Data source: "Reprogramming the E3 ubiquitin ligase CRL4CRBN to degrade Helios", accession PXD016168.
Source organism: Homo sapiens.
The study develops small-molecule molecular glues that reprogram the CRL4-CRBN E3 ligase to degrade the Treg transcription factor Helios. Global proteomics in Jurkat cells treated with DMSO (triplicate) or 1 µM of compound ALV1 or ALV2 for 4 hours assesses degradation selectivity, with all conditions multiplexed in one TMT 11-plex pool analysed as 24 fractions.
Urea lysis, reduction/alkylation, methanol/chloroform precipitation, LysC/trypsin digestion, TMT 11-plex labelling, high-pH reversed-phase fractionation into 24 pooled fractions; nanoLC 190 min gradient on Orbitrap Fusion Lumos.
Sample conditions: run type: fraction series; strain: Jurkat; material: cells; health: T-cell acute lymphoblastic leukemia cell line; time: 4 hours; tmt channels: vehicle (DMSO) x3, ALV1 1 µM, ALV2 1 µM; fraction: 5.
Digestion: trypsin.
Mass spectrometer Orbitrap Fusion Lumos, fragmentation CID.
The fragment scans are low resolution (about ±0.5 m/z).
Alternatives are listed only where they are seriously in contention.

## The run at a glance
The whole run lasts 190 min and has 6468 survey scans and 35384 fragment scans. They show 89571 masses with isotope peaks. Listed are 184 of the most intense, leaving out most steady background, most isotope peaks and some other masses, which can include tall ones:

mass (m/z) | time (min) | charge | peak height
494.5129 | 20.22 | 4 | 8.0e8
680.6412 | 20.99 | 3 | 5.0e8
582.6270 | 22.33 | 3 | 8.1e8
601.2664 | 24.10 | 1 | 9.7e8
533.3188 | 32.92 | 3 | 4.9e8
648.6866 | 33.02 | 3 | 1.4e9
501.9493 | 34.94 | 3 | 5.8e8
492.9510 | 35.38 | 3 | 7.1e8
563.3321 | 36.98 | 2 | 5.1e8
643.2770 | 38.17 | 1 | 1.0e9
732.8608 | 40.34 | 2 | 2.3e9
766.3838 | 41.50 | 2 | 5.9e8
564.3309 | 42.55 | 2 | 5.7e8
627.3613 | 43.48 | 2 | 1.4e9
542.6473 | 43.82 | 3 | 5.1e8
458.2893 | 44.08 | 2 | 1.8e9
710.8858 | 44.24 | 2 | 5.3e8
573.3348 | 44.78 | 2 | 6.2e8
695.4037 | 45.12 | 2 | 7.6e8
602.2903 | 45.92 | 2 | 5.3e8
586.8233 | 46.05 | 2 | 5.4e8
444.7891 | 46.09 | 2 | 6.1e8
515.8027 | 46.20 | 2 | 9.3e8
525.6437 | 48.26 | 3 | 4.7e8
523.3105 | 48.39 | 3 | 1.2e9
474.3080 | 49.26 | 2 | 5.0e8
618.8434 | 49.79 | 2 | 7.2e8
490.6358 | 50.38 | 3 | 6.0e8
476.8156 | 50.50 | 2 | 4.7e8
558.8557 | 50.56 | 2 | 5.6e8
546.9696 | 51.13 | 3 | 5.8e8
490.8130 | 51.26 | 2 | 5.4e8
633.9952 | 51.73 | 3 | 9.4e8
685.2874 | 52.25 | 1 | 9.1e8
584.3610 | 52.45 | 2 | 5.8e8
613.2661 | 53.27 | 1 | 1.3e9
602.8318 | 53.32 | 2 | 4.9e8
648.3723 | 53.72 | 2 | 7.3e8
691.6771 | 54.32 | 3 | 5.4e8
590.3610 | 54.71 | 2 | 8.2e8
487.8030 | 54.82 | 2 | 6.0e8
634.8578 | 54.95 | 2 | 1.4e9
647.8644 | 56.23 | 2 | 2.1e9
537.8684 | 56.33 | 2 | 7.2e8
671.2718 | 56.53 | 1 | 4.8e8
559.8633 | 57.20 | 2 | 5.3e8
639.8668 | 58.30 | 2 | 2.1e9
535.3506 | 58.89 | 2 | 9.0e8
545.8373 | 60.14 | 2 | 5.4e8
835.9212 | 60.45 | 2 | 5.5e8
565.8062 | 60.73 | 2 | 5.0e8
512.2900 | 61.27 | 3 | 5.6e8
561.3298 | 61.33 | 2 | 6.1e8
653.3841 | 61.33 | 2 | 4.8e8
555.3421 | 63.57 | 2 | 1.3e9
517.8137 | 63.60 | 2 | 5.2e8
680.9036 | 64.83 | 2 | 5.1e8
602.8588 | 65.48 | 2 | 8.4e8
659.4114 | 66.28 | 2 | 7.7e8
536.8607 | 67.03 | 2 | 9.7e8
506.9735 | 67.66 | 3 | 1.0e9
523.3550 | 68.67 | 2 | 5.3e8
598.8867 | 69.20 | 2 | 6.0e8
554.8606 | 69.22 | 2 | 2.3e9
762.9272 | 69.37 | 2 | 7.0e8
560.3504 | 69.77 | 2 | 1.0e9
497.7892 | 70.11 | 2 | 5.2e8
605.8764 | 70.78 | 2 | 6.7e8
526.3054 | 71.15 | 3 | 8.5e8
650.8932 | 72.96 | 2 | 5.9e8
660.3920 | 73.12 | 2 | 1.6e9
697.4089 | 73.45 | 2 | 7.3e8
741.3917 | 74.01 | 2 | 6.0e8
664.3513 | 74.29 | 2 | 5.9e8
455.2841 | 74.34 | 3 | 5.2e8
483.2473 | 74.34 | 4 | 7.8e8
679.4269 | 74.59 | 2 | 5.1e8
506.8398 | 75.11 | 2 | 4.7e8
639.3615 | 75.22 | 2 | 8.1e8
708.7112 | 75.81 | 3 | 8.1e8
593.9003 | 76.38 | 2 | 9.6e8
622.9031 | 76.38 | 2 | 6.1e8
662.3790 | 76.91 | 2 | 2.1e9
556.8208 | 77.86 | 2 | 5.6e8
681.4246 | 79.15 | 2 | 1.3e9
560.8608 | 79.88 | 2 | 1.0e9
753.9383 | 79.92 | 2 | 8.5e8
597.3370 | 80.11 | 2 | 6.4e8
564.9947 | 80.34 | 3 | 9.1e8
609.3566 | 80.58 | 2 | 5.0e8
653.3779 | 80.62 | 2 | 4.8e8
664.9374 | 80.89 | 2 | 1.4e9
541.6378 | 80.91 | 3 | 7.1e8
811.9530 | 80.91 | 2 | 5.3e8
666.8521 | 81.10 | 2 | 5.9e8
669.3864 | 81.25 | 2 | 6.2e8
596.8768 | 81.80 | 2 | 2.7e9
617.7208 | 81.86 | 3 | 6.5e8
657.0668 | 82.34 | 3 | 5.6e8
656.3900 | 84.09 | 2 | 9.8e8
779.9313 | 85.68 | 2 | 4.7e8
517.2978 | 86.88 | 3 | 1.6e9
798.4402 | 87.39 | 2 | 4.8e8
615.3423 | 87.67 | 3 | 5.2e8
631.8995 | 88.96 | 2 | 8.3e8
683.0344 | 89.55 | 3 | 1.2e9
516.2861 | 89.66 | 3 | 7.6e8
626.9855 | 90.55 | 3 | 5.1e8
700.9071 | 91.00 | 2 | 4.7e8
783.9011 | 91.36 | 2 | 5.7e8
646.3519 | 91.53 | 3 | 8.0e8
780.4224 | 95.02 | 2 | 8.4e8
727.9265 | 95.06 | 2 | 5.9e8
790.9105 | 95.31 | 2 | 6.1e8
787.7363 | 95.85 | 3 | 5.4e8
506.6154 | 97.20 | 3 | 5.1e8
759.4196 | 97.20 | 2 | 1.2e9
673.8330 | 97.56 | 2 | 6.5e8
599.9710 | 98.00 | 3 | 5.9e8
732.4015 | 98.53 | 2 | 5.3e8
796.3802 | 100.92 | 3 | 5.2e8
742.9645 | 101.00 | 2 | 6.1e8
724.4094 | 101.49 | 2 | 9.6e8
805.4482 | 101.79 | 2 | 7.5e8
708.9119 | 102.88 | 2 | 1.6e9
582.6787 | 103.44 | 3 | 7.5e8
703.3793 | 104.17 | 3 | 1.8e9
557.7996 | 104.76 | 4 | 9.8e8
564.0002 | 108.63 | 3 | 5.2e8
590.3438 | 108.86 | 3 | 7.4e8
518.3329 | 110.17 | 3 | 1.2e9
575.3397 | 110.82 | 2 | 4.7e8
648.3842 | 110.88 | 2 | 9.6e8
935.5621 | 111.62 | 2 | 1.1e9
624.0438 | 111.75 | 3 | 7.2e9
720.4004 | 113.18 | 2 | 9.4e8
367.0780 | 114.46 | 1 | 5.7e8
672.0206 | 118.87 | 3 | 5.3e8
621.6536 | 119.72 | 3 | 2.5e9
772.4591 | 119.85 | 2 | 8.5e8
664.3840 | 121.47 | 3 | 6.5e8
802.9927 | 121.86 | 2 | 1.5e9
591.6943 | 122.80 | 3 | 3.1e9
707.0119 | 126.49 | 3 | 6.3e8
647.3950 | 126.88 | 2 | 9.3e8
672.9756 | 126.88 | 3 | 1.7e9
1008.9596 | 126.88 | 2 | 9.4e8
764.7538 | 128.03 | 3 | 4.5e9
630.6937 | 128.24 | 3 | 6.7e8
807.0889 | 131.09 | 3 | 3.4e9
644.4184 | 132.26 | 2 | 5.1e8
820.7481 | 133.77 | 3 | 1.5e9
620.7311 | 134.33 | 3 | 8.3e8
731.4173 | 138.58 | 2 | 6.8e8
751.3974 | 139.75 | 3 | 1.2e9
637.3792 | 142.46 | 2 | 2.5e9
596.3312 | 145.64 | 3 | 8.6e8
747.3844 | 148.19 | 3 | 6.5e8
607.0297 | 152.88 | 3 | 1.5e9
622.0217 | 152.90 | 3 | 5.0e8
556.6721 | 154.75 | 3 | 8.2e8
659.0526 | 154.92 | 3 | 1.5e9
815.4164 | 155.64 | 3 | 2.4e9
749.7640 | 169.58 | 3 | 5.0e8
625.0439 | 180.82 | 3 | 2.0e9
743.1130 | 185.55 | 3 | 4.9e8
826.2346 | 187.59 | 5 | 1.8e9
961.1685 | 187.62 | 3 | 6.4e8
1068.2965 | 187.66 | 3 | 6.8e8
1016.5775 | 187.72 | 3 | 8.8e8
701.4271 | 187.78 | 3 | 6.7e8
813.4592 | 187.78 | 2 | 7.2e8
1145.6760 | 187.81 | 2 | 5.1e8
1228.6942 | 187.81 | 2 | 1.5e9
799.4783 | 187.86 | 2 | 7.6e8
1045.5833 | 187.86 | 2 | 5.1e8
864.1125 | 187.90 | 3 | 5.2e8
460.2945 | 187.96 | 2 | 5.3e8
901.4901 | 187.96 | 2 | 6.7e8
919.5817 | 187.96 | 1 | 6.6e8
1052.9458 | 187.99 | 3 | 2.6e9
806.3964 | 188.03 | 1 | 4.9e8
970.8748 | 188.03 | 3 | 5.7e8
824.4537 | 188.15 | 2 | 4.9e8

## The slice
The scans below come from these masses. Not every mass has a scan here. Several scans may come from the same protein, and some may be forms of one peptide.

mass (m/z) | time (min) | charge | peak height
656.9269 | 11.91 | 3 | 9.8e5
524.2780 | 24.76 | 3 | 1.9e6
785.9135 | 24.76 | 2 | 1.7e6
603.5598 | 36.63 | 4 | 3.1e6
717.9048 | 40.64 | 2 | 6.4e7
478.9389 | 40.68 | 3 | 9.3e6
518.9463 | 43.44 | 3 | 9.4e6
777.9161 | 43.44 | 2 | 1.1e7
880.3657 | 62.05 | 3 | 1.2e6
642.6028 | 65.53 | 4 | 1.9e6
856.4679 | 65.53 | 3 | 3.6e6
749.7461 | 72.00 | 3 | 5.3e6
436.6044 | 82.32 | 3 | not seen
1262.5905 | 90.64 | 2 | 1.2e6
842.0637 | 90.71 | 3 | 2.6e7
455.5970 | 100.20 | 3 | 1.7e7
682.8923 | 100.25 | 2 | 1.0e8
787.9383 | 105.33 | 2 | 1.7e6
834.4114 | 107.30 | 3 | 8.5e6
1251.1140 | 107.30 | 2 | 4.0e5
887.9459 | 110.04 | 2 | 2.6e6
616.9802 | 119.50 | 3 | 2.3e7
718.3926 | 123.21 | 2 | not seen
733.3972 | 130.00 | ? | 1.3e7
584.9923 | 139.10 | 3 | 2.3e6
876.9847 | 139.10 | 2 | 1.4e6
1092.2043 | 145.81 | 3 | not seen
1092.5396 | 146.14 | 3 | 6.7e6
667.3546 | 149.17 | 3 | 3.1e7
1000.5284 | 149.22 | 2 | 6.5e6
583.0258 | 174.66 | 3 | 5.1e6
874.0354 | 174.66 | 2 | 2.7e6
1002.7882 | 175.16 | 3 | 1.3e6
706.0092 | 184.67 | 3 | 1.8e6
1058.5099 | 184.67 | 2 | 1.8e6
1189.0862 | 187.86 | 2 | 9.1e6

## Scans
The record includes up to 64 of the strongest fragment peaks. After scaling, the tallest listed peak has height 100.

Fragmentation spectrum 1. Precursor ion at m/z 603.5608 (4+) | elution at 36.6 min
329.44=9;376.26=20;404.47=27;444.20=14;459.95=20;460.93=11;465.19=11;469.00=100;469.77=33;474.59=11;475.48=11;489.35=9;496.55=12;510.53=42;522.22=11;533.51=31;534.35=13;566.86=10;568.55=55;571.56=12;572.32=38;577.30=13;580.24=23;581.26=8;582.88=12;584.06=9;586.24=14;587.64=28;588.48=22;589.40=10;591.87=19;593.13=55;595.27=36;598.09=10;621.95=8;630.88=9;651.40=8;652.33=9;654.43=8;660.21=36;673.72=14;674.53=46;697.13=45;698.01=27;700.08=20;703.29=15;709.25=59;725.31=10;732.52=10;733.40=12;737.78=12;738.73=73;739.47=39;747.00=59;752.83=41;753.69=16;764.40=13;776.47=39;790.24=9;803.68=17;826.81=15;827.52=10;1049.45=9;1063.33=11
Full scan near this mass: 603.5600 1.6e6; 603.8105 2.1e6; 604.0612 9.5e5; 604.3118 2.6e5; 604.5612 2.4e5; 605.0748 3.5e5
Fragment matches:
y(6)²⁺	404.47
y(7)²⁺	469.00
b(8)²⁺	510.53
y(4)	522.22
y(8)²⁺	533.51
y(9)²⁺	598.09
y(5)	651.40
y(11)²⁺	697.13
b(12)²⁺	738.73
Best candidate: [TMT6plex]-RGPGYTSAPTEEERESFLR
Estimated probability: 55%

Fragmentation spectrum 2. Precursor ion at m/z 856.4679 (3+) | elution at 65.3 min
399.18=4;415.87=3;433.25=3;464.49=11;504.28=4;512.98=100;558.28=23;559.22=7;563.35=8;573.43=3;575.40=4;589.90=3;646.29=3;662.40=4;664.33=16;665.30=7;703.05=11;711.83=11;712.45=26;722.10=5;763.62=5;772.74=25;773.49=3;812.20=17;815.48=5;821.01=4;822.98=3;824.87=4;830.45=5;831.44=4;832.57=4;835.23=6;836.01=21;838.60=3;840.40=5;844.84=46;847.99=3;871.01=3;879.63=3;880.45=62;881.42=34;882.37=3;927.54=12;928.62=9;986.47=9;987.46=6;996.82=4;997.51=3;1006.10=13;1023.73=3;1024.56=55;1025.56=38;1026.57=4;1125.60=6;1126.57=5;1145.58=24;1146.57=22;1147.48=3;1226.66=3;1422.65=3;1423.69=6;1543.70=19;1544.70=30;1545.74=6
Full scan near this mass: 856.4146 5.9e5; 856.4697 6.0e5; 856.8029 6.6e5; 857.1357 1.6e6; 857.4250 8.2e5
Fragment matches:
y(7)²⁺	415.87
y(2)	433.25
y(8)²⁺	464.49
y(3)	504.28
y(9)²⁺	512.98
b(4)	558.28
b(4) isotope	559.22
y(10)²⁺	563.35
y(4)	575.40
y(5)	662.40
y(13)-H2O²⁺	703.05
y(13)²⁺	711.83
b(15)²⁺	772.74
b(16)²⁺	821.01
y(7)	830.45
y(16)²⁺	844.84
y(17)-H2O²⁺	871.01
b(8)	880.45
b(8) isotope	881.42
y(8)	927.54
y(9)	1024.56
y(9) isotope	1025.56
y(10)	1125.60
y(10) isotope	1126.57
b(11)	1145.58
b(11) isotope	1146.57
y(13)	1422.65
b(15)	1543.70
Best candidate: [TMT6plex]-GEAAPGPAPPAPEATPPPASAAGK[TMT6plex]
Estimated probability: 99%

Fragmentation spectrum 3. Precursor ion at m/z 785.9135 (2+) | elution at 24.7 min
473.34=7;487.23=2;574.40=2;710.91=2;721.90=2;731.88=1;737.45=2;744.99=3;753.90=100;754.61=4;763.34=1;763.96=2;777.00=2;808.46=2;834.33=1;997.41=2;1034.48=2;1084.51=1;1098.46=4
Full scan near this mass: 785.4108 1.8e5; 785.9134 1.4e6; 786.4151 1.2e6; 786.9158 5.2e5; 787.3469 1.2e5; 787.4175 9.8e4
Fragment matches:
y(2)	473.34
b(2)	487.23
y(3)	574.40
b(4)	763.34
b(5)	834.33
b(6)	997.41
b(7)	1098.46
Best candidate: [TMT6plex]-QEM[Oxidation]EAYTPK[TMT6plex]
Estimated probability: 99%

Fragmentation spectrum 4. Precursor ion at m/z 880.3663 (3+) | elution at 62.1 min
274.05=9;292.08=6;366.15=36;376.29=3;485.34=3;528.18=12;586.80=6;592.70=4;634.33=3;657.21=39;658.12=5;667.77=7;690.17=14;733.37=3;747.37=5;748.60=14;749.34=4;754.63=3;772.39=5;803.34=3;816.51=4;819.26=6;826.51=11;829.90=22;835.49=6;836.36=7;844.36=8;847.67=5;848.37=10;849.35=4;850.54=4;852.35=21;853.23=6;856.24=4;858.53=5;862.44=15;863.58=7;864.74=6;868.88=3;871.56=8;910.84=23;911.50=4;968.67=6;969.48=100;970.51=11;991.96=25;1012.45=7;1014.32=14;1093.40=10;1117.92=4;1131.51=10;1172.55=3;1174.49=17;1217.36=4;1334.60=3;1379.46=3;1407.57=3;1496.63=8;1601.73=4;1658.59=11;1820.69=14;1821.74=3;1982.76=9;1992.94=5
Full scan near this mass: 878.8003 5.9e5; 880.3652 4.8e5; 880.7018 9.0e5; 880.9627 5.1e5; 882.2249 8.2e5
Fragment matches: no ion series assigned
Best candidate: unknown

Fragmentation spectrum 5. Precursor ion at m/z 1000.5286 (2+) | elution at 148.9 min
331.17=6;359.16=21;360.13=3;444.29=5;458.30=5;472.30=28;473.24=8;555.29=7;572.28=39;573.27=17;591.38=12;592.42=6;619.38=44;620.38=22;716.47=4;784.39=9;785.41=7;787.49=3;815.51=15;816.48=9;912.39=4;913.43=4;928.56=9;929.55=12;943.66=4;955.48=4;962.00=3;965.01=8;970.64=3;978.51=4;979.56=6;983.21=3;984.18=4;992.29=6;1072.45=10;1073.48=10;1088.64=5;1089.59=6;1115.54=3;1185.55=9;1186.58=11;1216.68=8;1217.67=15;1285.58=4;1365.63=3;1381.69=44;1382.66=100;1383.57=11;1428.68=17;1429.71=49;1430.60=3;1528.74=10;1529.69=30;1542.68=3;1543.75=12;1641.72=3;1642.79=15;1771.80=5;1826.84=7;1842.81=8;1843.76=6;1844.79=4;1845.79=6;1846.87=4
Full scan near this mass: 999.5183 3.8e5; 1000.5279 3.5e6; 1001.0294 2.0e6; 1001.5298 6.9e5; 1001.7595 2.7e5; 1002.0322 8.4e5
Fragment matches:
a(1)	331.17
b(1)	359.16
b(1) isotope	360.13
a(2)	444.29
y(4)	458.30
b(2)	472.30
b(2) isotope	473.24
y(5)-NH3	555.29
y(5)	572.28
y(5) isotope	573.27
a(3)	591.38
b(3)	619.38
b(3) isotope	620.38
b(4)	716.47
y(7)	784.39
a(5)	787.49
b(5)	815.51
b(5) isotope	816.48
y(8)	912.39
b(6)	928.56
y(9)	1072.45
b(7)	1088.64
y(10)	1185.55
b(8)	1216.68
y(12)	1381.69
b(10)	1428.68
y(13)	1528.74
b(11)	1542.68
y(14)	1641.72
Best candidate: [TMT6plex]-ELFPVLC[Carbamidomethyl]QPDNPSVR
Estimated probability: 99%

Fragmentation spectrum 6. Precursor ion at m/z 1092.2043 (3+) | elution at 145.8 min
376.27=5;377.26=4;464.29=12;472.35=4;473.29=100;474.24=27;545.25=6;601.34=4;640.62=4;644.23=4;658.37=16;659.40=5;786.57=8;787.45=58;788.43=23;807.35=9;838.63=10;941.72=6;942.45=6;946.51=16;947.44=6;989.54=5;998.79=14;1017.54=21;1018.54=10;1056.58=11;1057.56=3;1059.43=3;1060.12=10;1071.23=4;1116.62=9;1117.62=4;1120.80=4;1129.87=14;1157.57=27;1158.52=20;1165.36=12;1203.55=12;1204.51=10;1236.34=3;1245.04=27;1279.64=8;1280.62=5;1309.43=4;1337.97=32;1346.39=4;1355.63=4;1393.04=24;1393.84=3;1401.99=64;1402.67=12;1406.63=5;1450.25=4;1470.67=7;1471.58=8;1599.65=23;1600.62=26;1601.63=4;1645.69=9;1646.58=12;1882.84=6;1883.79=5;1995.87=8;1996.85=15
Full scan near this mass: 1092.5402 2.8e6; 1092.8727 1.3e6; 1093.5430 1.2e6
Fragment matches:
y(1)	376.27
b(1)	377.26
b(2)	464.29
y(2)	473.29
y(2) isotope	474.24
y(3)	601.34
y(4) or b(4)	658.37
y(5)	786.57
b(5)	787.45
b(5) isotope	788.43
y(13)²⁺	838.63
y(6)	946.51
y(6) isotope	947.44
b(17)-H2O²⁺	989.54
b(17)²⁺	998.79
y(7)	1017.54
y(7) isotope	1018.54
b(8)	1056.58
b(8) isotope	1057.56
y(17)²⁺	1059.43
b(18)-H2O²⁺	1071.23
y(8)	1116.62
y(8) isotope	1117.62
b(19)²⁺	1129.87
b(9)	1157.57
b(9) isotope	1158.52
b(20)²⁺	1165.36
b(21)²⁺ or y(21)²⁺	1245.04
y(9)	1279.64
y(9) isotope	1280.62
b(23)²⁺	1337.97
b(11)	1355.63
b(24)²⁺	1401.99
y(24)²⁺	1406.63
b(12)	1470.67
b(13)	1599.65
b(13) isotope	1600.62
b(16)	1882.84
b(16) isotope	1883.79
b(17)	1995.87
Best candidate: [TMT6plex]-FSPPEPGDTPTDEPDALYVAC[Carbamidomethyl]QGQPK[TMT6plex]
Estimated probability: 99%

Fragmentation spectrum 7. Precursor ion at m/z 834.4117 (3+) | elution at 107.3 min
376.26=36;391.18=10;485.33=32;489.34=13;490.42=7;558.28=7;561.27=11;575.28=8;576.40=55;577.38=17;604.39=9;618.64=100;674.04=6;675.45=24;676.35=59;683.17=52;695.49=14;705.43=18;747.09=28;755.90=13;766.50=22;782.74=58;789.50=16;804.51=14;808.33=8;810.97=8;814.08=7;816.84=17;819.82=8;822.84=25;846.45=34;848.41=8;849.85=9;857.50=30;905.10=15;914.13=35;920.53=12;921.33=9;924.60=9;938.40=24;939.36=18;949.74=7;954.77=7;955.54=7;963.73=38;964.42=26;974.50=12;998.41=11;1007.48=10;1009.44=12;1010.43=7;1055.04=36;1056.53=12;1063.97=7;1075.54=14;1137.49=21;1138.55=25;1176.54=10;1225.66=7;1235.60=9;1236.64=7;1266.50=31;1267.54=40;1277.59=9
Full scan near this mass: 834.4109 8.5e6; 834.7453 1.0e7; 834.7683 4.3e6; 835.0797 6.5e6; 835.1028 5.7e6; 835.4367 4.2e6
Fragment matches:
y(1)	376.26
a(4)	391.18
y(2)	489.34
b(6)	575.28
y(3)	576.40
y(3) isotope	577.38
y(4)	675.45
y(10)²⁺	683.17
y(11)²⁺	747.09
y(12)²⁺	782.74
y(5)	804.51
b(8)-NH3	808.33
b(16)²⁺	849.85
b(17)-H2O²⁺	905.10
b(17)²⁺	914.13
y(14)²⁺	920.53
b(9)	938.40
b(9) isotope	939.36
y(15)²⁺	964.42
b(10)	1009.44
b(10) isotope	1010.43
b(20)²⁺	1063.97
b(11)	1137.49
y(8)	1138.55
y(9)	1235.60
y(9) isotope	1236.64
b(12)	1266.50
Best candidate: NGSC[Carbamidomethyl]GVSYIAQEPGNYEVSIK[TMT6plex]
Estimated probability: 99%

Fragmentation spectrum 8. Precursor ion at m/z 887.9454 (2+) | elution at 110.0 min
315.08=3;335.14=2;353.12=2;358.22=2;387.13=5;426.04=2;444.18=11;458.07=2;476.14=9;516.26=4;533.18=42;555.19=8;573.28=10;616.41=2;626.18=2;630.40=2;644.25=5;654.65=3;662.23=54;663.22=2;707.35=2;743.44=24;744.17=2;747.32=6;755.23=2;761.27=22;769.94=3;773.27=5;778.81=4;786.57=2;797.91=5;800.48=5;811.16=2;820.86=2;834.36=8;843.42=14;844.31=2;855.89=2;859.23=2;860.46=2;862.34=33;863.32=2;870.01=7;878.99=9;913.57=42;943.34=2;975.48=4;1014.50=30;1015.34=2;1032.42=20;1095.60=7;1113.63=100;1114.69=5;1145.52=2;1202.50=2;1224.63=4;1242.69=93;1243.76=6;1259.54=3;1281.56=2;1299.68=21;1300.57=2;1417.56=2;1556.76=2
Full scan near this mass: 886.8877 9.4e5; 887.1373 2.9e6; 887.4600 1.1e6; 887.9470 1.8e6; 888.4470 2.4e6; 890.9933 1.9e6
Fragment matches:
b(2)	358.22
a(3)	387.13
y(4)	476.14
b(4)	516.26
y(5)	533.18
b(5)-H2O	555.19
b(5)	573.28
b(6)	630.40
y(6)-H2O	644.25
y(6)	662.23
y(6) isotope	663.22
b(7)	743.44
y(7)	761.27
b(8)	800.48
y(8)	862.34
y(8) isotope	863.32
parent-H2O²⁺	878.99
b(9)	913.57
y(9)	975.48
b(10)	1014.50
b(10) isotope	1015.34
y(10)	1032.42
b(11)-H2O	1095.60
b(11)	1113.63
b(11) isotope	1114.69
y(11)	1145.52
y(12)	1202.50
b(12)-H2O	1224.63
b(12)	1242.69
b(12) isotope	1243.76
y(13)	1259.54
b(13)-H2O	1281.56
b(13)	1299.68
b(13) isotope	1300.57
b(15)	1556.76
Best candidate: [TMT6plex]-GAGTGGLGLTVEGPC[Carbamidomethyl]EA
Estimated probability: 99%

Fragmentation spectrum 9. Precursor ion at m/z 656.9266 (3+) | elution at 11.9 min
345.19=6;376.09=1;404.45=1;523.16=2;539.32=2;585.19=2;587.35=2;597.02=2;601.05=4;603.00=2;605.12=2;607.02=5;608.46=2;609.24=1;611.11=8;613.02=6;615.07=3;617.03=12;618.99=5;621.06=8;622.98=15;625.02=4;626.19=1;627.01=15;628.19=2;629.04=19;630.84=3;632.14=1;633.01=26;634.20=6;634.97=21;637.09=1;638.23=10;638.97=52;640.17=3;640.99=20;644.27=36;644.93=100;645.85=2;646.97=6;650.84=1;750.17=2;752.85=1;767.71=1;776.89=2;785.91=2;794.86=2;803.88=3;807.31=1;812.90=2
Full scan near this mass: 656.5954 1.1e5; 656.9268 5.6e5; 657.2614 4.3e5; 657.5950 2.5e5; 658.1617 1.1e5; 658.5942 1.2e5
Fragment matches: no ion series assigned
Best candidate: unassigned

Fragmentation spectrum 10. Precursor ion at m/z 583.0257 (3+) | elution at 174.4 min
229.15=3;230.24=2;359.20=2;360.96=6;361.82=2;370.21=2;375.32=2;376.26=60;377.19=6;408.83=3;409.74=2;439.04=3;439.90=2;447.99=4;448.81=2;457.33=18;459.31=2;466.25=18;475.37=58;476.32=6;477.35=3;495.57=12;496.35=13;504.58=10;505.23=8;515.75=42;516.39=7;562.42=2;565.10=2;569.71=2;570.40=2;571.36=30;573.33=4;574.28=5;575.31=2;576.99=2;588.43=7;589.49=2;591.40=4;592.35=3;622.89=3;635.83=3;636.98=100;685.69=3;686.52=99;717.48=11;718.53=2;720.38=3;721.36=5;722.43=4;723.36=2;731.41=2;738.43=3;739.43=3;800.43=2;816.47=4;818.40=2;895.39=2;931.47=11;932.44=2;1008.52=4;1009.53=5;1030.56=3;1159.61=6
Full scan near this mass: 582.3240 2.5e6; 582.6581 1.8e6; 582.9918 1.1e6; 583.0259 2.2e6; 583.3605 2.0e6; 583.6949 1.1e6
Fragment matches:
y(1)	376.26
y(1) isotope	377.19
y(5)²⁺	408.83
y(2)-H2O or b(7)-H2O²⁺	457.33
b(7)²⁺	466.25
y(2)	475.37
y(2) isotope	476.32
b(8)²⁺	515.75
y(3)-H2O	570.40
b(9)-H2O²⁺ or y(3)-NH3	571.36
y(8)²⁺	573.33
y(3)	588.43
y(3) isotope	589.49
b(10)²⁺	636.98
b(11)²⁺	686.52
y(4)	717.48
y(4) isotope	718.53
b(5)	731.41
b(6)-H2O	800.43
y(5)	816.47
b(6)	818.40
b(7)	931.47
b(7) isotope	932.44
b(8)	1030.56
b(9)	1159.61
Best candidate: [TMT6plex]-LSATESIVEIVK[TMT6plex]
Estimated probability: 99%

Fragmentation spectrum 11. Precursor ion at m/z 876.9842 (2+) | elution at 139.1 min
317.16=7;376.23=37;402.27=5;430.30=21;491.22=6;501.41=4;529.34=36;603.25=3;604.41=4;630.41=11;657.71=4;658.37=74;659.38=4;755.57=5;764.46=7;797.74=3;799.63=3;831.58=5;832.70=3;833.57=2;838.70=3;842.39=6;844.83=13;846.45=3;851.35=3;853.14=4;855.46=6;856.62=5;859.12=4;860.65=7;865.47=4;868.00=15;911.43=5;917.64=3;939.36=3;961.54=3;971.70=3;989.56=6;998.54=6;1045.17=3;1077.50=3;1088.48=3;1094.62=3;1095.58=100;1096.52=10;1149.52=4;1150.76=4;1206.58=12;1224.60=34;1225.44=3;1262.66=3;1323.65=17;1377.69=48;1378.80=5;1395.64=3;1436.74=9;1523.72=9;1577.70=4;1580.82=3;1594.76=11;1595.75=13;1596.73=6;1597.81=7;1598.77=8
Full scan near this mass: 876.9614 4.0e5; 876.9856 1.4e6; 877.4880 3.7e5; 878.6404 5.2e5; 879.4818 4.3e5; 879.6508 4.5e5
Fragment matches:
b(1)	317.16
y(1)	376.23
a(2)	402.27
b(2)	430.30
y(2)	491.22
a(3)	501.41
b(3)	529.34
y(3)	604.41
a(4)	630.41
b(4)	658.37
b(4) isotope	659.38
b(5)	755.57
y(4)	764.46
b(6)	842.39
parent-H2O²⁺	868.00
y(5)	911.43
a(7)	961.54
b(7)	989.56
y(6)	998.54
y(7)-H2O	1077.50
y(7)	1095.58
y(7) isotope	1096.52
b(8)	1149.52
y(8)-H2O	1206.58
y(8)	1224.60
y(8) isotope	1225.44
b(9)	1262.66
y(9)	1323.65
b(10)	1377.69
b(10) isotope	1378.80
y(10)	1436.74
Best candidate: [TMT6plex]-SLVEPSFC[Carbamidomethyl]LDK[TMT6plex]
Estimated probability: 99%

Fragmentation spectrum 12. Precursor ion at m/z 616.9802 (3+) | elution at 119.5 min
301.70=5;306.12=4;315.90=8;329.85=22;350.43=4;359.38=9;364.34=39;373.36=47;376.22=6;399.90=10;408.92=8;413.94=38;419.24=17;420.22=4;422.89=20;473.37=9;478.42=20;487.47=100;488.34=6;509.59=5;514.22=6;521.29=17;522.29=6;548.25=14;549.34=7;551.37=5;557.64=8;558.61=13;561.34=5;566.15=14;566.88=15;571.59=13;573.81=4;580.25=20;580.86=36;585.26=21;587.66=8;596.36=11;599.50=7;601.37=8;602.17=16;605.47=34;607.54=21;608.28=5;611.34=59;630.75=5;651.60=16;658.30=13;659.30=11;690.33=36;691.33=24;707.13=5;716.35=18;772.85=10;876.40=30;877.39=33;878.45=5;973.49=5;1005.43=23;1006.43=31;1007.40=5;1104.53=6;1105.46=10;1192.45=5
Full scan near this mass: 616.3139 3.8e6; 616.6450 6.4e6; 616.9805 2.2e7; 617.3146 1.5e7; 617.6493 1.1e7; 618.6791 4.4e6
Fragment matches:
y(2)	306.12
b(3)²⁺	329.85
b(4)²⁺	373.36
y(3)	419.24
y(3) isotope	420.22
b(5)²⁺	422.89
b(6)-H2O²⁺	478.42
b(6)²⁺	487.47
b(2)	521.29
b(2) isotope	522.29
y(4)	548.25
y(4) isotope	549.34
b(7)²⁺	580.25
y(10)²⁺	596.36
y(5)-H2O	601.37
parent-H2O³⁺	611.34
b(9)²⁺	651.60
b(3)	658.30
y(6)	690.33
b(11)²⁺	772.85
y(7)	876.40
b(6)	973.49
y(8)	1005.43
y(9)	1104.53
Best candidate: [TMT6plex]-YQHSVEWAAELMR
Estimated probability: 99%

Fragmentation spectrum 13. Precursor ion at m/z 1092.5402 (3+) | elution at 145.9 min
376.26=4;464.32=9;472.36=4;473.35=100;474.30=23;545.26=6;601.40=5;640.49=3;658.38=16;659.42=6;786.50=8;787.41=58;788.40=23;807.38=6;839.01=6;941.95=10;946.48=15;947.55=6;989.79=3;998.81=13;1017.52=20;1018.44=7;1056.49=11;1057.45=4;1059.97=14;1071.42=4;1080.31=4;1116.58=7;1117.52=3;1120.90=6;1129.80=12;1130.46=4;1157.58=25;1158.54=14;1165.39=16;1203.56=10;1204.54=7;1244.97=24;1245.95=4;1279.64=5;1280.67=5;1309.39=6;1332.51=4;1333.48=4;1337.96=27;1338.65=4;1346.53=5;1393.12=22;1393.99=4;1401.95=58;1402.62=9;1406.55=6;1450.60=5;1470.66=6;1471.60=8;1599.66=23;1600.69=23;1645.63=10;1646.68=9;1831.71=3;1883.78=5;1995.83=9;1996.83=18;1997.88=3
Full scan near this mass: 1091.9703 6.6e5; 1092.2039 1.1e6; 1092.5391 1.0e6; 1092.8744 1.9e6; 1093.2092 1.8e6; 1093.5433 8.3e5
Fragment matches:
y(1)	376.26
b(2)	464.32
y(2)	473.35
y(2) isotope	474.30
y(3)	601.40
y(4) or b(4)	658.38
y(5)	786.50
b(5)	787.41
b(5) isotope	788.40
b(16)²⁺	941.95
y(6)	946.48
y(6) isotope	947.55
b(17)²⁺	998.81
y(7)	1017.52
y(7) isotope	1018.44
b(8)	1056.49
b(8) isotope	1057.45
y(17)²⁺	1059.97
y(8)	1116.58
y(8) isotope	1117.52
b(19)²⁺	1129.80
b(9)	1157.58
b(9) isotope	1158.54
b(20)²⁺	1165.39
b(21)²⁺ or y(21)²⁺	1244.97
y(9)	1279.64
y(9) isotope	1280.67
b(23)²⁺	1337.96
b(11)-NH3	1338.65
b(24)-H2O²⁺ or b(24)-NH3²⁺	1393.12
b(24)²⁺	1401.95
b(12)	1470.66
b(13)	1599.66
b(13) isotope	1600.69
b(17)	1995.83
Best candidate: [TMT6plex]-FSPPEPGDTPTDEPDALYVAC[Carbamidomethyl]QGQPK[TMT6plex] via the M+1 peak
Estimated probability: 99%

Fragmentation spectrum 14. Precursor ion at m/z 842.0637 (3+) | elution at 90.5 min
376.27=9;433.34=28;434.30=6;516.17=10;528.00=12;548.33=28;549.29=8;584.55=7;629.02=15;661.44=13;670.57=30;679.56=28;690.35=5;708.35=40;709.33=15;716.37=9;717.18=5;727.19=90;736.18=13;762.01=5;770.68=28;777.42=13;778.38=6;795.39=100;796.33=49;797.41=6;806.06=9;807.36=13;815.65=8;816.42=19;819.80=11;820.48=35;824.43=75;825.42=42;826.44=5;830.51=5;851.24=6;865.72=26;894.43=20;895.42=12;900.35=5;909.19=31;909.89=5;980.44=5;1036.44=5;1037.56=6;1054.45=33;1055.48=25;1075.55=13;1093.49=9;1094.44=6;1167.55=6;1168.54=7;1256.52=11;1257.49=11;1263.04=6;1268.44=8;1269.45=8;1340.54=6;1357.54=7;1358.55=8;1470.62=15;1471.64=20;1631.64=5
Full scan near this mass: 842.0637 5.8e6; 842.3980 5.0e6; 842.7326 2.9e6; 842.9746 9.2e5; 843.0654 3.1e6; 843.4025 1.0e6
Fragment matches:
y(1)	376.27
y(2)	433.34
y(2) isotope	434.30
y(7)²⁺	528.00
y(3)	548.33
y(3) isotope	549.29
y(8)²⁺	584.55
b(9)²⁺	629.02
b(4)	661.44
b(10)-H2O²⁺	670.57
b(10)²⁺	679.56
y(4)-H2O	690.35
y(4)	708.35
y(4) isotope	709.33
y(10)²⁺	716.37
b(11)-H2O²⁺	727.19
b(11)²⁺	736.18
y(5)-H2O	777.42
y(5)	795.39
y(5) isotope	796.33
b(5)	824.43
b(5) isotope	825.42
y(13)²⁺	851.24
b(13)²⁺	865.72
y(6)	894.43
y(6) isotope	895.42
b(14)²⁺	909.19
y(7)-H2O	1036.44
y(7)	1054.45
y(7) isotope	1055.48
b(8)	1093.49
b(8) isotope	1094.44
y(8)	1167.55
b(9)	1256.52
b(9) isotope	1257.49
b(10)-NH3	1340.54
b(10)	1357.54
b(11)	1470.62
Best candidate: [TMT6plex]-ESTNYPGDYTLC[Carbamidomethyl]VSC[Carbamidomethyl]DGK[TMT6plex]
Estimated probability: 99%

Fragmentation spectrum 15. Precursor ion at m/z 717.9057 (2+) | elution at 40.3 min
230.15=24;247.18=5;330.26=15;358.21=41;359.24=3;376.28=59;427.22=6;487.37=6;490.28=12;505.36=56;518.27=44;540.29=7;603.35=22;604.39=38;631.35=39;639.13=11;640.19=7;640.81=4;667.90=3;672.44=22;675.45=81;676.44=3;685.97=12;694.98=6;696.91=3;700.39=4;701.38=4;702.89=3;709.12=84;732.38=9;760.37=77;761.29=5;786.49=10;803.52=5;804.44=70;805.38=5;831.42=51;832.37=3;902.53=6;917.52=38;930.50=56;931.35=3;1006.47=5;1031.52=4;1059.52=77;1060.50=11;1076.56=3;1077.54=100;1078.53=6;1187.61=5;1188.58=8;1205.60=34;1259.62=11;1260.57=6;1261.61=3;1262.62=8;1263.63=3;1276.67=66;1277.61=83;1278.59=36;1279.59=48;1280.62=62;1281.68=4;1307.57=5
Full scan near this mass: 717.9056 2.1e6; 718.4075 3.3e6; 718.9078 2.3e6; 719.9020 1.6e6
Fragment matches:
a(1)	330.26
b(1)	358.21
y(1)	376.28
y(2)-H2O	487.37
a(2)	490.28
y(2)	505.36
b(2)	518.27
a(3)	603.35
y(3)	604.39
b(3)	631.35
y(4)	675.45
y(4) isotope	676.44
parent-H2O²⁺	709.12
a(4)	732.38
b(4)	760.37
b(4) isotope	761.29
y(5)-H2O	786.49
a(5)	803.52
y(5)	804.44
y(5) isotope	805.38
b(5)	831.42
b(5) isotope	832.37
a(6)	902.53
y(6)	917.52
b(6)	930.50
b(6) isotope	931.35
a(7)	1031.52
b(7)	1059.52
b(7) isotope	1060.50
y(7)	1077.54
y(7) isotope	1078.53
Best candidate: [TMT6plex]-QC[Carbamidomethyl]IEAVEK[TMT6plex]
Estimated probability: 99%

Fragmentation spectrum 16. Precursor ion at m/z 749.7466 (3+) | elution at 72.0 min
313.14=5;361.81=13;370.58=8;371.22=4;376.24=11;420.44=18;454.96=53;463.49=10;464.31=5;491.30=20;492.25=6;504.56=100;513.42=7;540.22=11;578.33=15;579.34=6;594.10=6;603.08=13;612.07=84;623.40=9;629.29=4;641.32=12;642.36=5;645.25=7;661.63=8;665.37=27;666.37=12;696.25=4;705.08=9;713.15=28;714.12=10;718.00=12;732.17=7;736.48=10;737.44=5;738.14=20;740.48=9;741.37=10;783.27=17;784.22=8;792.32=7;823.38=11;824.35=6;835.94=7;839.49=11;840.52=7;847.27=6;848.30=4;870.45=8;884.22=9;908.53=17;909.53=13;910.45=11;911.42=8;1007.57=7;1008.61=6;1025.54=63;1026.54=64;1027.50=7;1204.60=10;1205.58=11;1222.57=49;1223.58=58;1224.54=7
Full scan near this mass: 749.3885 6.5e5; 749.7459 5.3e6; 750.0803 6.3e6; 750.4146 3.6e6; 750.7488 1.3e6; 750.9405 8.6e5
Fragment matches:
y(1)	376.24
y(2)	491.30
y(2) isotope	492.25
b(9)-H2O²⁺	504.56
b(9)²⁺	513.42
y(3)	578.33
y(3) isotope	579.34
y(10)²⁺	612.07
b(5)-H2O	623.40
b(5)	641.32
b(5) isotope	642.36
y(4)	665.37
y(4) isotope	666.37
y(12)²⁺	705.08
b(13)²⁺	713.15
y(5)	736.48
y(5) isotope	737.44
b(6)	740.48
y(6)	823.38
y(6) isotope	824.35
b(7)	839.49
b(7) isotope	840.52
y(15)²⁺	847.27
b(8)-H2O	908.53
b(8)-H2O isotope	909.53
y(7)	910.45
b(9)-H2O	1007.57
b(9)	1025.54
y(10)-H2O	1204.60
y(10)-NH3	1205.58
y(10)	1222.57
Best candidate: [TMT6plex]-APVGSVVSVPSQSSASSDK[TMT6plex]
Estimated probability: 99%

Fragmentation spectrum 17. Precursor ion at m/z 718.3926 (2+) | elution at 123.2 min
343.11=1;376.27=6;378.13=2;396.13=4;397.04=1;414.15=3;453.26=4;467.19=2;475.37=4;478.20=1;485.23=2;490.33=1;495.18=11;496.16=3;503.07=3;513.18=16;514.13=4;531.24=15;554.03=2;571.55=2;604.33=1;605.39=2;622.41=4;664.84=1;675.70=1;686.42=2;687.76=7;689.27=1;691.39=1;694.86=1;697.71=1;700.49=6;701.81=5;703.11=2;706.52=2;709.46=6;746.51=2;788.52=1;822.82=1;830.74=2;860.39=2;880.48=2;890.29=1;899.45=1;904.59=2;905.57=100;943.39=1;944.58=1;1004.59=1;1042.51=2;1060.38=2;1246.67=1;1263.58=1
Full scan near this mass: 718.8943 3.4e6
Fragment matches:
y(1)	376.27
b(4)-H2O	414.15
y(5)²⁺	453.26
y(2)	475.37
b(5)-H2O	513.18
b(5)	531.24
y(3)	622.41
parent-H2O²⁺	709.46
y(5)	905.57
b(9)-H2O	1042.51
b(9)	1060.38
Best candidate: ENSTVPWFVK[TMT6plex]
Estimated probability: 99%

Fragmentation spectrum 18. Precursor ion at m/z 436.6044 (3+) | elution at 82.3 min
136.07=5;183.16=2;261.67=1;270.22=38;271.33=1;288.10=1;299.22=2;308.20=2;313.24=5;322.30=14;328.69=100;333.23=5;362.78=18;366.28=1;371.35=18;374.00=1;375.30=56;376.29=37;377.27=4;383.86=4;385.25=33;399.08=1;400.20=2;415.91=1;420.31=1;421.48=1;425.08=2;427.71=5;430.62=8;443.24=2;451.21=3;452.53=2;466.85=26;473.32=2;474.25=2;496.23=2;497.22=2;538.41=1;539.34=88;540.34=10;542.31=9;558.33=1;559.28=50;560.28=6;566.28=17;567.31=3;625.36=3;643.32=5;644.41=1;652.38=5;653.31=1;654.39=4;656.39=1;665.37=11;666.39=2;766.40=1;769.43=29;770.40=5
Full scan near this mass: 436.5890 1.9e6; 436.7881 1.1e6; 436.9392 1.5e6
Fragment matches:
imm(Y)	136.07
y(2)²⁺	270.22
b(4)²⁺	328.69
y(4)²⁺	375.30
y(1)	376.29
y(1) isotope	377.27
b(5)²⁺	385.25
parent-H2O³⁺	430.62
b(6)²⁺	466.85
y(2)	539.34
y(2) isotope	540.34
b(3)-NH3	542.31
b(3)	559.28
b(3) isotope	560.28
y(3)	652.38
y(3) isotope	653.31
b(5)	769.43
b(5) isotope	770.40
Best candidate: [TMT6plex]-ESLPIYK[TMT6plex]
Estimated probability: 95%

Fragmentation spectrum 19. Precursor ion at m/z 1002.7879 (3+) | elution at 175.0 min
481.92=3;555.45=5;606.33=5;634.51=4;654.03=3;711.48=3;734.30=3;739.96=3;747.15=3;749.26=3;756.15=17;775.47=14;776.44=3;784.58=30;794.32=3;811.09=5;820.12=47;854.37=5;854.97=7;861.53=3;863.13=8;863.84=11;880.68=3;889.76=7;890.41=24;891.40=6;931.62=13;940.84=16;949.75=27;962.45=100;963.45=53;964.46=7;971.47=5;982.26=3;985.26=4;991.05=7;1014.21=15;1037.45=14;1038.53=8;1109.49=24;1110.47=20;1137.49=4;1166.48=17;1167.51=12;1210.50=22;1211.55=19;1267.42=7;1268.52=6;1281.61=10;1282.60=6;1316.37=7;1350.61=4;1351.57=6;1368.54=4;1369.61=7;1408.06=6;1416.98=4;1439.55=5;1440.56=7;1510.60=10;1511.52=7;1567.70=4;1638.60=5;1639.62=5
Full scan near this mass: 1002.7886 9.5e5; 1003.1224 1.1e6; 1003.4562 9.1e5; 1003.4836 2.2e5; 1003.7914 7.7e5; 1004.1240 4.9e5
Fragment matches:
y(5)	606.33
y(6)	734.30
y(15)²⁺ or b(13)²⁺	784.58
b(14)²⁺	820.12
b(15)-H2O²⁺	854.37
b(15)²⁺	863.84
b(6)	890.41
b(6) isotope	891.40
b(17)-H2O²⁺ or b(17)-NH3²⁺	940.84
b(17)²⁺	949.75
y(8)	962.45
y(8) isotope	963.45
b(18)-H2O²⁺	1014.21
b(7)	1037.45
b(7) isotope	1038.53
y(9)	1109.49
y(9) isotope	1110.47
b(8)	1166.48
b(8) isotope	1167.51
y(10)	1210.50
y(10) isotope	1211.55
b(9)	1267.42
b(9) isotope	1268.52
y(11)	1281.61
y(11) isotope	1282.60
y(12)-H2O	1350.61
y(12)	1368.54
b(12)	1510.60
b(12) isotope	1511.52
b(14)	1638.60
b(14) isotope	1639.62
Best candidate: [TMT6plex]-MADDLDFETGDAGASATFPMQC[Carbamidomethyl]SALR
Estimated probability: 99%

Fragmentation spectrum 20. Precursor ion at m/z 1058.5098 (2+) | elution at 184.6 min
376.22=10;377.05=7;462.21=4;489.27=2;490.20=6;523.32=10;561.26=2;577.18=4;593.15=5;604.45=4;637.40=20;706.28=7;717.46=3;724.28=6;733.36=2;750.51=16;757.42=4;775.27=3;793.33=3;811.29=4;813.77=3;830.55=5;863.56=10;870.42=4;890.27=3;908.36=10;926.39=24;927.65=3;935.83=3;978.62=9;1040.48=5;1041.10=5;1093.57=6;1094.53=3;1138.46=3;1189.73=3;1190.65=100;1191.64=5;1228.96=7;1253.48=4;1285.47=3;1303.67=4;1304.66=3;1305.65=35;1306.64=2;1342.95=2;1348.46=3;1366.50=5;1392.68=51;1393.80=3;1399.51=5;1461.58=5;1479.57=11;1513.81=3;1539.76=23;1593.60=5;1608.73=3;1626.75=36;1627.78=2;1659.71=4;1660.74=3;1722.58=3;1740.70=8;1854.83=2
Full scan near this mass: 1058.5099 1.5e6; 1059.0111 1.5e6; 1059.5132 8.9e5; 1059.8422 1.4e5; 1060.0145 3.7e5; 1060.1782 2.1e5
Fragment matches:
y(1)	376.22
b(3)	377.05
a(4)	462.21
b(4)	490.20
y(2)	523.32
b(5)	577.18
y(3)	637.40
b(6)-H2O	706.28
b(6)	724.28
y(4)-NH3	733.36
y(4)	750.51
b(7)-H2O	793.33
b(7)	811.29
y(5)	863.56
y(13)²⁺	870.42
b(8)-H2O	908.36
b(8)	926.39
y(6)	978.62
y(7)	1093.57
y(7) isotope	1094.53
b(10)	1138.46
y(8)	1190.65
y(8) isotope	1191.64
b(11)	1253.48
y(9)	1305.65
y(9) isotope	1306.64
b(12)-H2O	1348.46
b(12)	1366.50
y(10)	1392.68
y(10) isotope	1393.80
b(13)-H2O	1461.58
b(13)	1479.57
y(11)	1539.76
b(14)	1593.60
y(12)-H2O	1608.73
y(12)	1626.75
y(12) isotope	1627.78
b(15)	1740.70
y(14)	1854.83
Best candidate: TC[Carbamidomethyl]DISFSDPDDLLNFK[TMT6plex]
Estimated probability: 99%

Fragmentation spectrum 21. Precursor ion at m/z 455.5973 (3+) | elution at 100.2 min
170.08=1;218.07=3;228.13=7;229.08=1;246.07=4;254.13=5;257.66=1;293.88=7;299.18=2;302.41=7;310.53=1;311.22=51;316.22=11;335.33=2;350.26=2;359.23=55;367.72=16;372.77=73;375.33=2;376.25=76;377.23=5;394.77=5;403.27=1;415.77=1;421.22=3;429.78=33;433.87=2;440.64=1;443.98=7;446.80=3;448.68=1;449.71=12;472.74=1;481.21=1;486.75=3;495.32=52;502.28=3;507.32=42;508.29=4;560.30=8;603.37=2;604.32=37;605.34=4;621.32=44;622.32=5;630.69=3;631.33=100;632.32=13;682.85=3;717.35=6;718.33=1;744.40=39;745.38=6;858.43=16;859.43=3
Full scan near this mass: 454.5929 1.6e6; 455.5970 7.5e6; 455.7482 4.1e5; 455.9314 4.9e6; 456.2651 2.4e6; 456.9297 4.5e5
Fragment matches:
y(2)²⁺	254.13
y(3)²⁺	311.22
b(4)²⁺	316.22
y(4)²⁺	367.72
b(5)²⁺	372.77
y(1)	376.25
y(1) isotope	377.23
b(6)²⁺	429.78
parent-H2O³⁺	449.71
b(7)²⁺	495.32
y(2)	507.32
y(2) isotope	508.29
b(3)	560.30
y(3)-NH3	604.32
y(3)-NH3 isotope	605.34
y(3)	621.32
y(3) isotope	622.32
b(4)	631.33
b(4) isotope	632.32
y(4)-NH3	717.35
y(4)-NH3 isotope	718.33
b(5)	744.40
b(5) isotope	745.38
b(6)	858.43
b(6) isotope	859.43
Best candidate: [TMT6plex]-SGWALNMK[TMT6plex]
Estimated probability: 99%

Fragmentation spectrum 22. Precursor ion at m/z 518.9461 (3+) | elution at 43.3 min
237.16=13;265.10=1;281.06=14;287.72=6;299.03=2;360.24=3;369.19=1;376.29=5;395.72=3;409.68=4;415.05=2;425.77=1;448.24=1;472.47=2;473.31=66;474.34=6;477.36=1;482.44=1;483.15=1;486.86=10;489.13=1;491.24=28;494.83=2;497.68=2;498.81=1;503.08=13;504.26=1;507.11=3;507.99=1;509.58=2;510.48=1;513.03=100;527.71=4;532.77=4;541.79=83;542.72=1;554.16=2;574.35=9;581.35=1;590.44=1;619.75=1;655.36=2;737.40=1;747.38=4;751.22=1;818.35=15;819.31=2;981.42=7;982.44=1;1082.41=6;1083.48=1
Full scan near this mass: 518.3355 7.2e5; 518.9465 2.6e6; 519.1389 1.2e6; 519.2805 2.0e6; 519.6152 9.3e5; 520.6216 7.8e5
Against scan 3, this peptide measures about 16.00 Da lighter. The peaks in common include that scan's y(2) and y(3). Shifted by that mass: that scan's b(4) to 747.38, b(5) to 818.35, b(6) to 981.42, b(7) to 1082.41.
Fragment matches:
y(2)²⁺	237.16
y(3)²⁺	287.72
y(4)-H2O²⁺	360.24
y(1)	376.29
y(5)-H2O²⁺	395.72
b(5)²⁺	409.68
y(2)	473.31
y(2) isotope	474.34
b(6)²⁺	491.24
parent-H2O³⁺	513.03
b(7)-H2O²⁺	532.77
b(7)²⁺	541.79
y(3)	574.35
y(4)	737.40
b(4)	747.38
b(5)	818.35
b(5) isotope	819.31
b(6)	981.42
b(6) isotope	982.44
b(7)	1082.41
b(7) isotope	1083.48
Best candidate: [TMT6plex]-QEMEAYTPK[TMT6plex]
Estimated probability: 99%

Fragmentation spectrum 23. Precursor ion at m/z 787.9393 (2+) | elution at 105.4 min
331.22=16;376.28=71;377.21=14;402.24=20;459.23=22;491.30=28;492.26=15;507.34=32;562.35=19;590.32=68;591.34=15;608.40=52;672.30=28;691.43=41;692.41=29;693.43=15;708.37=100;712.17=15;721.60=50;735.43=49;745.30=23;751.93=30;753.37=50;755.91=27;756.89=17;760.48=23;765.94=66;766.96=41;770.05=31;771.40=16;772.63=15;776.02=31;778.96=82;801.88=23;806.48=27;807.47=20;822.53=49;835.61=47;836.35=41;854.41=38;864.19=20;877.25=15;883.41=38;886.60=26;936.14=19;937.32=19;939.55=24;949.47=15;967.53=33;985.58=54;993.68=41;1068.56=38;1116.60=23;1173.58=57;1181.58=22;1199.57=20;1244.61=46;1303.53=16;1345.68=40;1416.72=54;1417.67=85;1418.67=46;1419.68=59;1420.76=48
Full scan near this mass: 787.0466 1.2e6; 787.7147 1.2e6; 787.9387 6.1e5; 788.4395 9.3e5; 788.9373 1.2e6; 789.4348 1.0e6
Fragment matches:
b(1)	331.22
y(1)	376.28
y(1) isotope	377.21
b(2)	402.24
b(3)	459.23
y(2)	507.34
a(4)	562.35
b(4)	590.32
y(3)	608.40
y(4)	721.60
b(5)	753.37
parent-H2O²⁺	778.96
y(5)	822.53
b(6)	854.41
a(7)	939.55
b(7)-H2O	949.47
b(7)	967.53
y(6)	985.58
b(8)	1068.56
y(7)	1116.60
y(8)	1173.58
b(9)-H2O	1181.58
b(9)	1199.57
y(9)	1244.61
Best candidate: [TMT6plex]-TAGMYTLTMK[TMT6plex]
Estimated probability: 99%

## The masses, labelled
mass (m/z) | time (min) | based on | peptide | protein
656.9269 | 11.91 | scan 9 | unknown | -
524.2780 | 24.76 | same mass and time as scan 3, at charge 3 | [TMT6plex]-QEM[Oxidation]EAYTPK[TMT6plex] | GTF2H1
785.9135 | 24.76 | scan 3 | [TMT6plex]-QEM[Oxidation]EAYTPK[TMT6plex] | GTF2H1
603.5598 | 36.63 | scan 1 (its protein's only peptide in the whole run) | [TMT6plex]-RGPGYTSAPTEEERESFLR (uncertain) | FMR1, if the peptide is right (rests on one peptide)
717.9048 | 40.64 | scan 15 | [TMT6plex]-QC[Carbamidomethyl]IEAVEK[TMT6plex] | ARHGAP15
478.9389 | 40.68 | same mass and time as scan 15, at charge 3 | [TMT6plex]-QC[Carbamidomethyl]IEAVEK[TMT6plex] | ARHGAP15
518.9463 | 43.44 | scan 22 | [TMT6plex]-QEMEAYTPK[TMT6plex] | GTF2H1
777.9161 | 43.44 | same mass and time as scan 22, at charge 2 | [TMT6plex]-QEMEAYTPK[TMT6plex] | GTF2H1
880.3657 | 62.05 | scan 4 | unknown | -
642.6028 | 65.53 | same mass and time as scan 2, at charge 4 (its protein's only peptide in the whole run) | [TMT6plex]-GEAAPGPAPPAPEATPPPASAAGK[TMT6plex] | SLX9 (rests on one peptide)
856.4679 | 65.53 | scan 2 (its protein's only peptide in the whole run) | [TMT6plex]-GEAAPGPAPPAPEATPPPASAAGK[TMT6plex] | SLX9 (rests on one peptide)
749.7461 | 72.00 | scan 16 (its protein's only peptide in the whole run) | [TMT6plex]-APVGSVVSVPSQSSASSDK[TMT6plex] | AGFG1 (rests on one peptide)
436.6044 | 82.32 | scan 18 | [TMT6plex]-ESLPIYK[TMT6plex] | DHX8
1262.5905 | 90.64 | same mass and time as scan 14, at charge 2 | [TMT6plex]-ESTNYPGDYTLC[Carbamidomethyl]VSC[Carbamidomethyl]DGK[TMT6plex] | CSK
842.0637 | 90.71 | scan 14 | [TMT6plex]-ESTNYPGDYTLC[Carbamidomethyl]VSC[Carbamidomethyl]DGK[TMT6plex] | CSK
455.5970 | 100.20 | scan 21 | [TMT6plex]-SGWALNMK[TMT6plex] | CSK
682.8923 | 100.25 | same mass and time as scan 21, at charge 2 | [TMT6plex]-SGWALNMK[TMT6plex] | CSK
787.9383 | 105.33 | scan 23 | [TMT6plex]-TAGMYTLTMK[TMT6plex] | FLNB
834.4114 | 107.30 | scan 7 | NGSC[Carbamidomethyl]GVSYIAQEPGNYEVSIK[TMT6plex] | FLNB
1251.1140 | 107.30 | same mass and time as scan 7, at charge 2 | NGSC[Carbamidomethyl]GVSYIAQEPGNYEVSIK[TMT6plex] | FLNB
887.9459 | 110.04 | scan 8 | [TMT6plex]-GAGTGGLGLTVEGPC[Carbamidomethyl]EA | FLNB (or a close relative)
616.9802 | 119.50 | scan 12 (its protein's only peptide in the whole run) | [TMT6plex]-YQHSVEWAAELMR | TSEN2 (rests on one peptide)
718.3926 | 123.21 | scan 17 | ENSTVPWFVK[TMT6plex] | ARHGAP15
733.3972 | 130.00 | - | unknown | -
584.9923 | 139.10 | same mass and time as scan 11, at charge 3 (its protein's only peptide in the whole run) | [TMT6plex]-SLVEPSFC[Carbamidomethyl]LDK[TMT6plex] | ZSWIM3 (rests on one peptide)
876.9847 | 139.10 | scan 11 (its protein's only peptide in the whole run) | [TMT6plex]-SLVEPSFC[Carbamidomethyl]LDK[TMT6plex] | ZSWIM3 (rests on one peptide)
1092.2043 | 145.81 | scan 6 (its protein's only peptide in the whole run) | [TMT6plex]-FSPPEPGDTPTDEPDALYVAC[Carbamidomethyl]QGQPK[TMT6plex] | KMT2D (rests on one peptide)
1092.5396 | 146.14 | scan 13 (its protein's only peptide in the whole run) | [TMT6plex]-FSPPEPGDTPTDEPDALYVAC[Carbamidomethyl]QGQPK[TMT6plex] via the M+1 peak | KMT2D (rests on one peptide)
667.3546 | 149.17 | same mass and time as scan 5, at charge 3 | [TMT6plex]-ELFPVLC[Carbamidomethyl]QPDNPSVR | DHX8
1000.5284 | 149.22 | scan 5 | [TMT6plex]-ELFPVLC[Carbamidomethyl]QPDNPSVR | DHX8
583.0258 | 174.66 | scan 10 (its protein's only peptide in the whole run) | [TMT6plex]-LSATESIVEIVK[TMT6plex] | EIF4G3 (rests on one peptide)
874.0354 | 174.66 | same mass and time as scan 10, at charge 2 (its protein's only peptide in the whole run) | [TMT6plex]-LSATESIVEIVK[TMT6plex] | EIF4G3 (rests on one peptide)
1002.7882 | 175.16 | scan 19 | [TMT6plex]-MADDLDFETGDAGASATFPMQC[Carbamidomethyl]SALR | EIF5A (or a close relative)
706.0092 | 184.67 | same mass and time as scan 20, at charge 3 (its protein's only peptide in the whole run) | TC[Carbamidomethyl]DISFSDPDDLLNFK[TMT6plex] | UBE2M (rests on one peptide)
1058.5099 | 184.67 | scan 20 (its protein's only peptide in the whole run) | TC[Carbamidomethyl]DISFSDPDDLLNFK[TMT6plex] | UBE2M (rests on one peptide)
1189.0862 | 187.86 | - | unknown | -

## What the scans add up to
- Scans 5 and 18: 2 peptides of ATP-dependent RNA helicase DHX8 (DHX8, Q14562). These scans cover residues 117-131 and 563-569 of its 1220 residues.
- Scans 7, 8 and 23: 3 peptides of Filamin-B (FLNB, O75369). These scans cover residues 1067-1083, 1198-1207 and 2245-2265 of its 2602 residues. 1 of the peptides could also come from a close relative.
- Scans 14 and 21: 2 peptides of Tyrosine-protein kinase CSK (CSK, P41240). These scans cover residues 108-125 and 186-193 of its 450 residues.
- Scans 15 and 17: 2 peptides of Rho GTPase-activating protein 15 (ARHGAP15, Q53QZ3). These scans cover residues 290-307 of its 475 residues.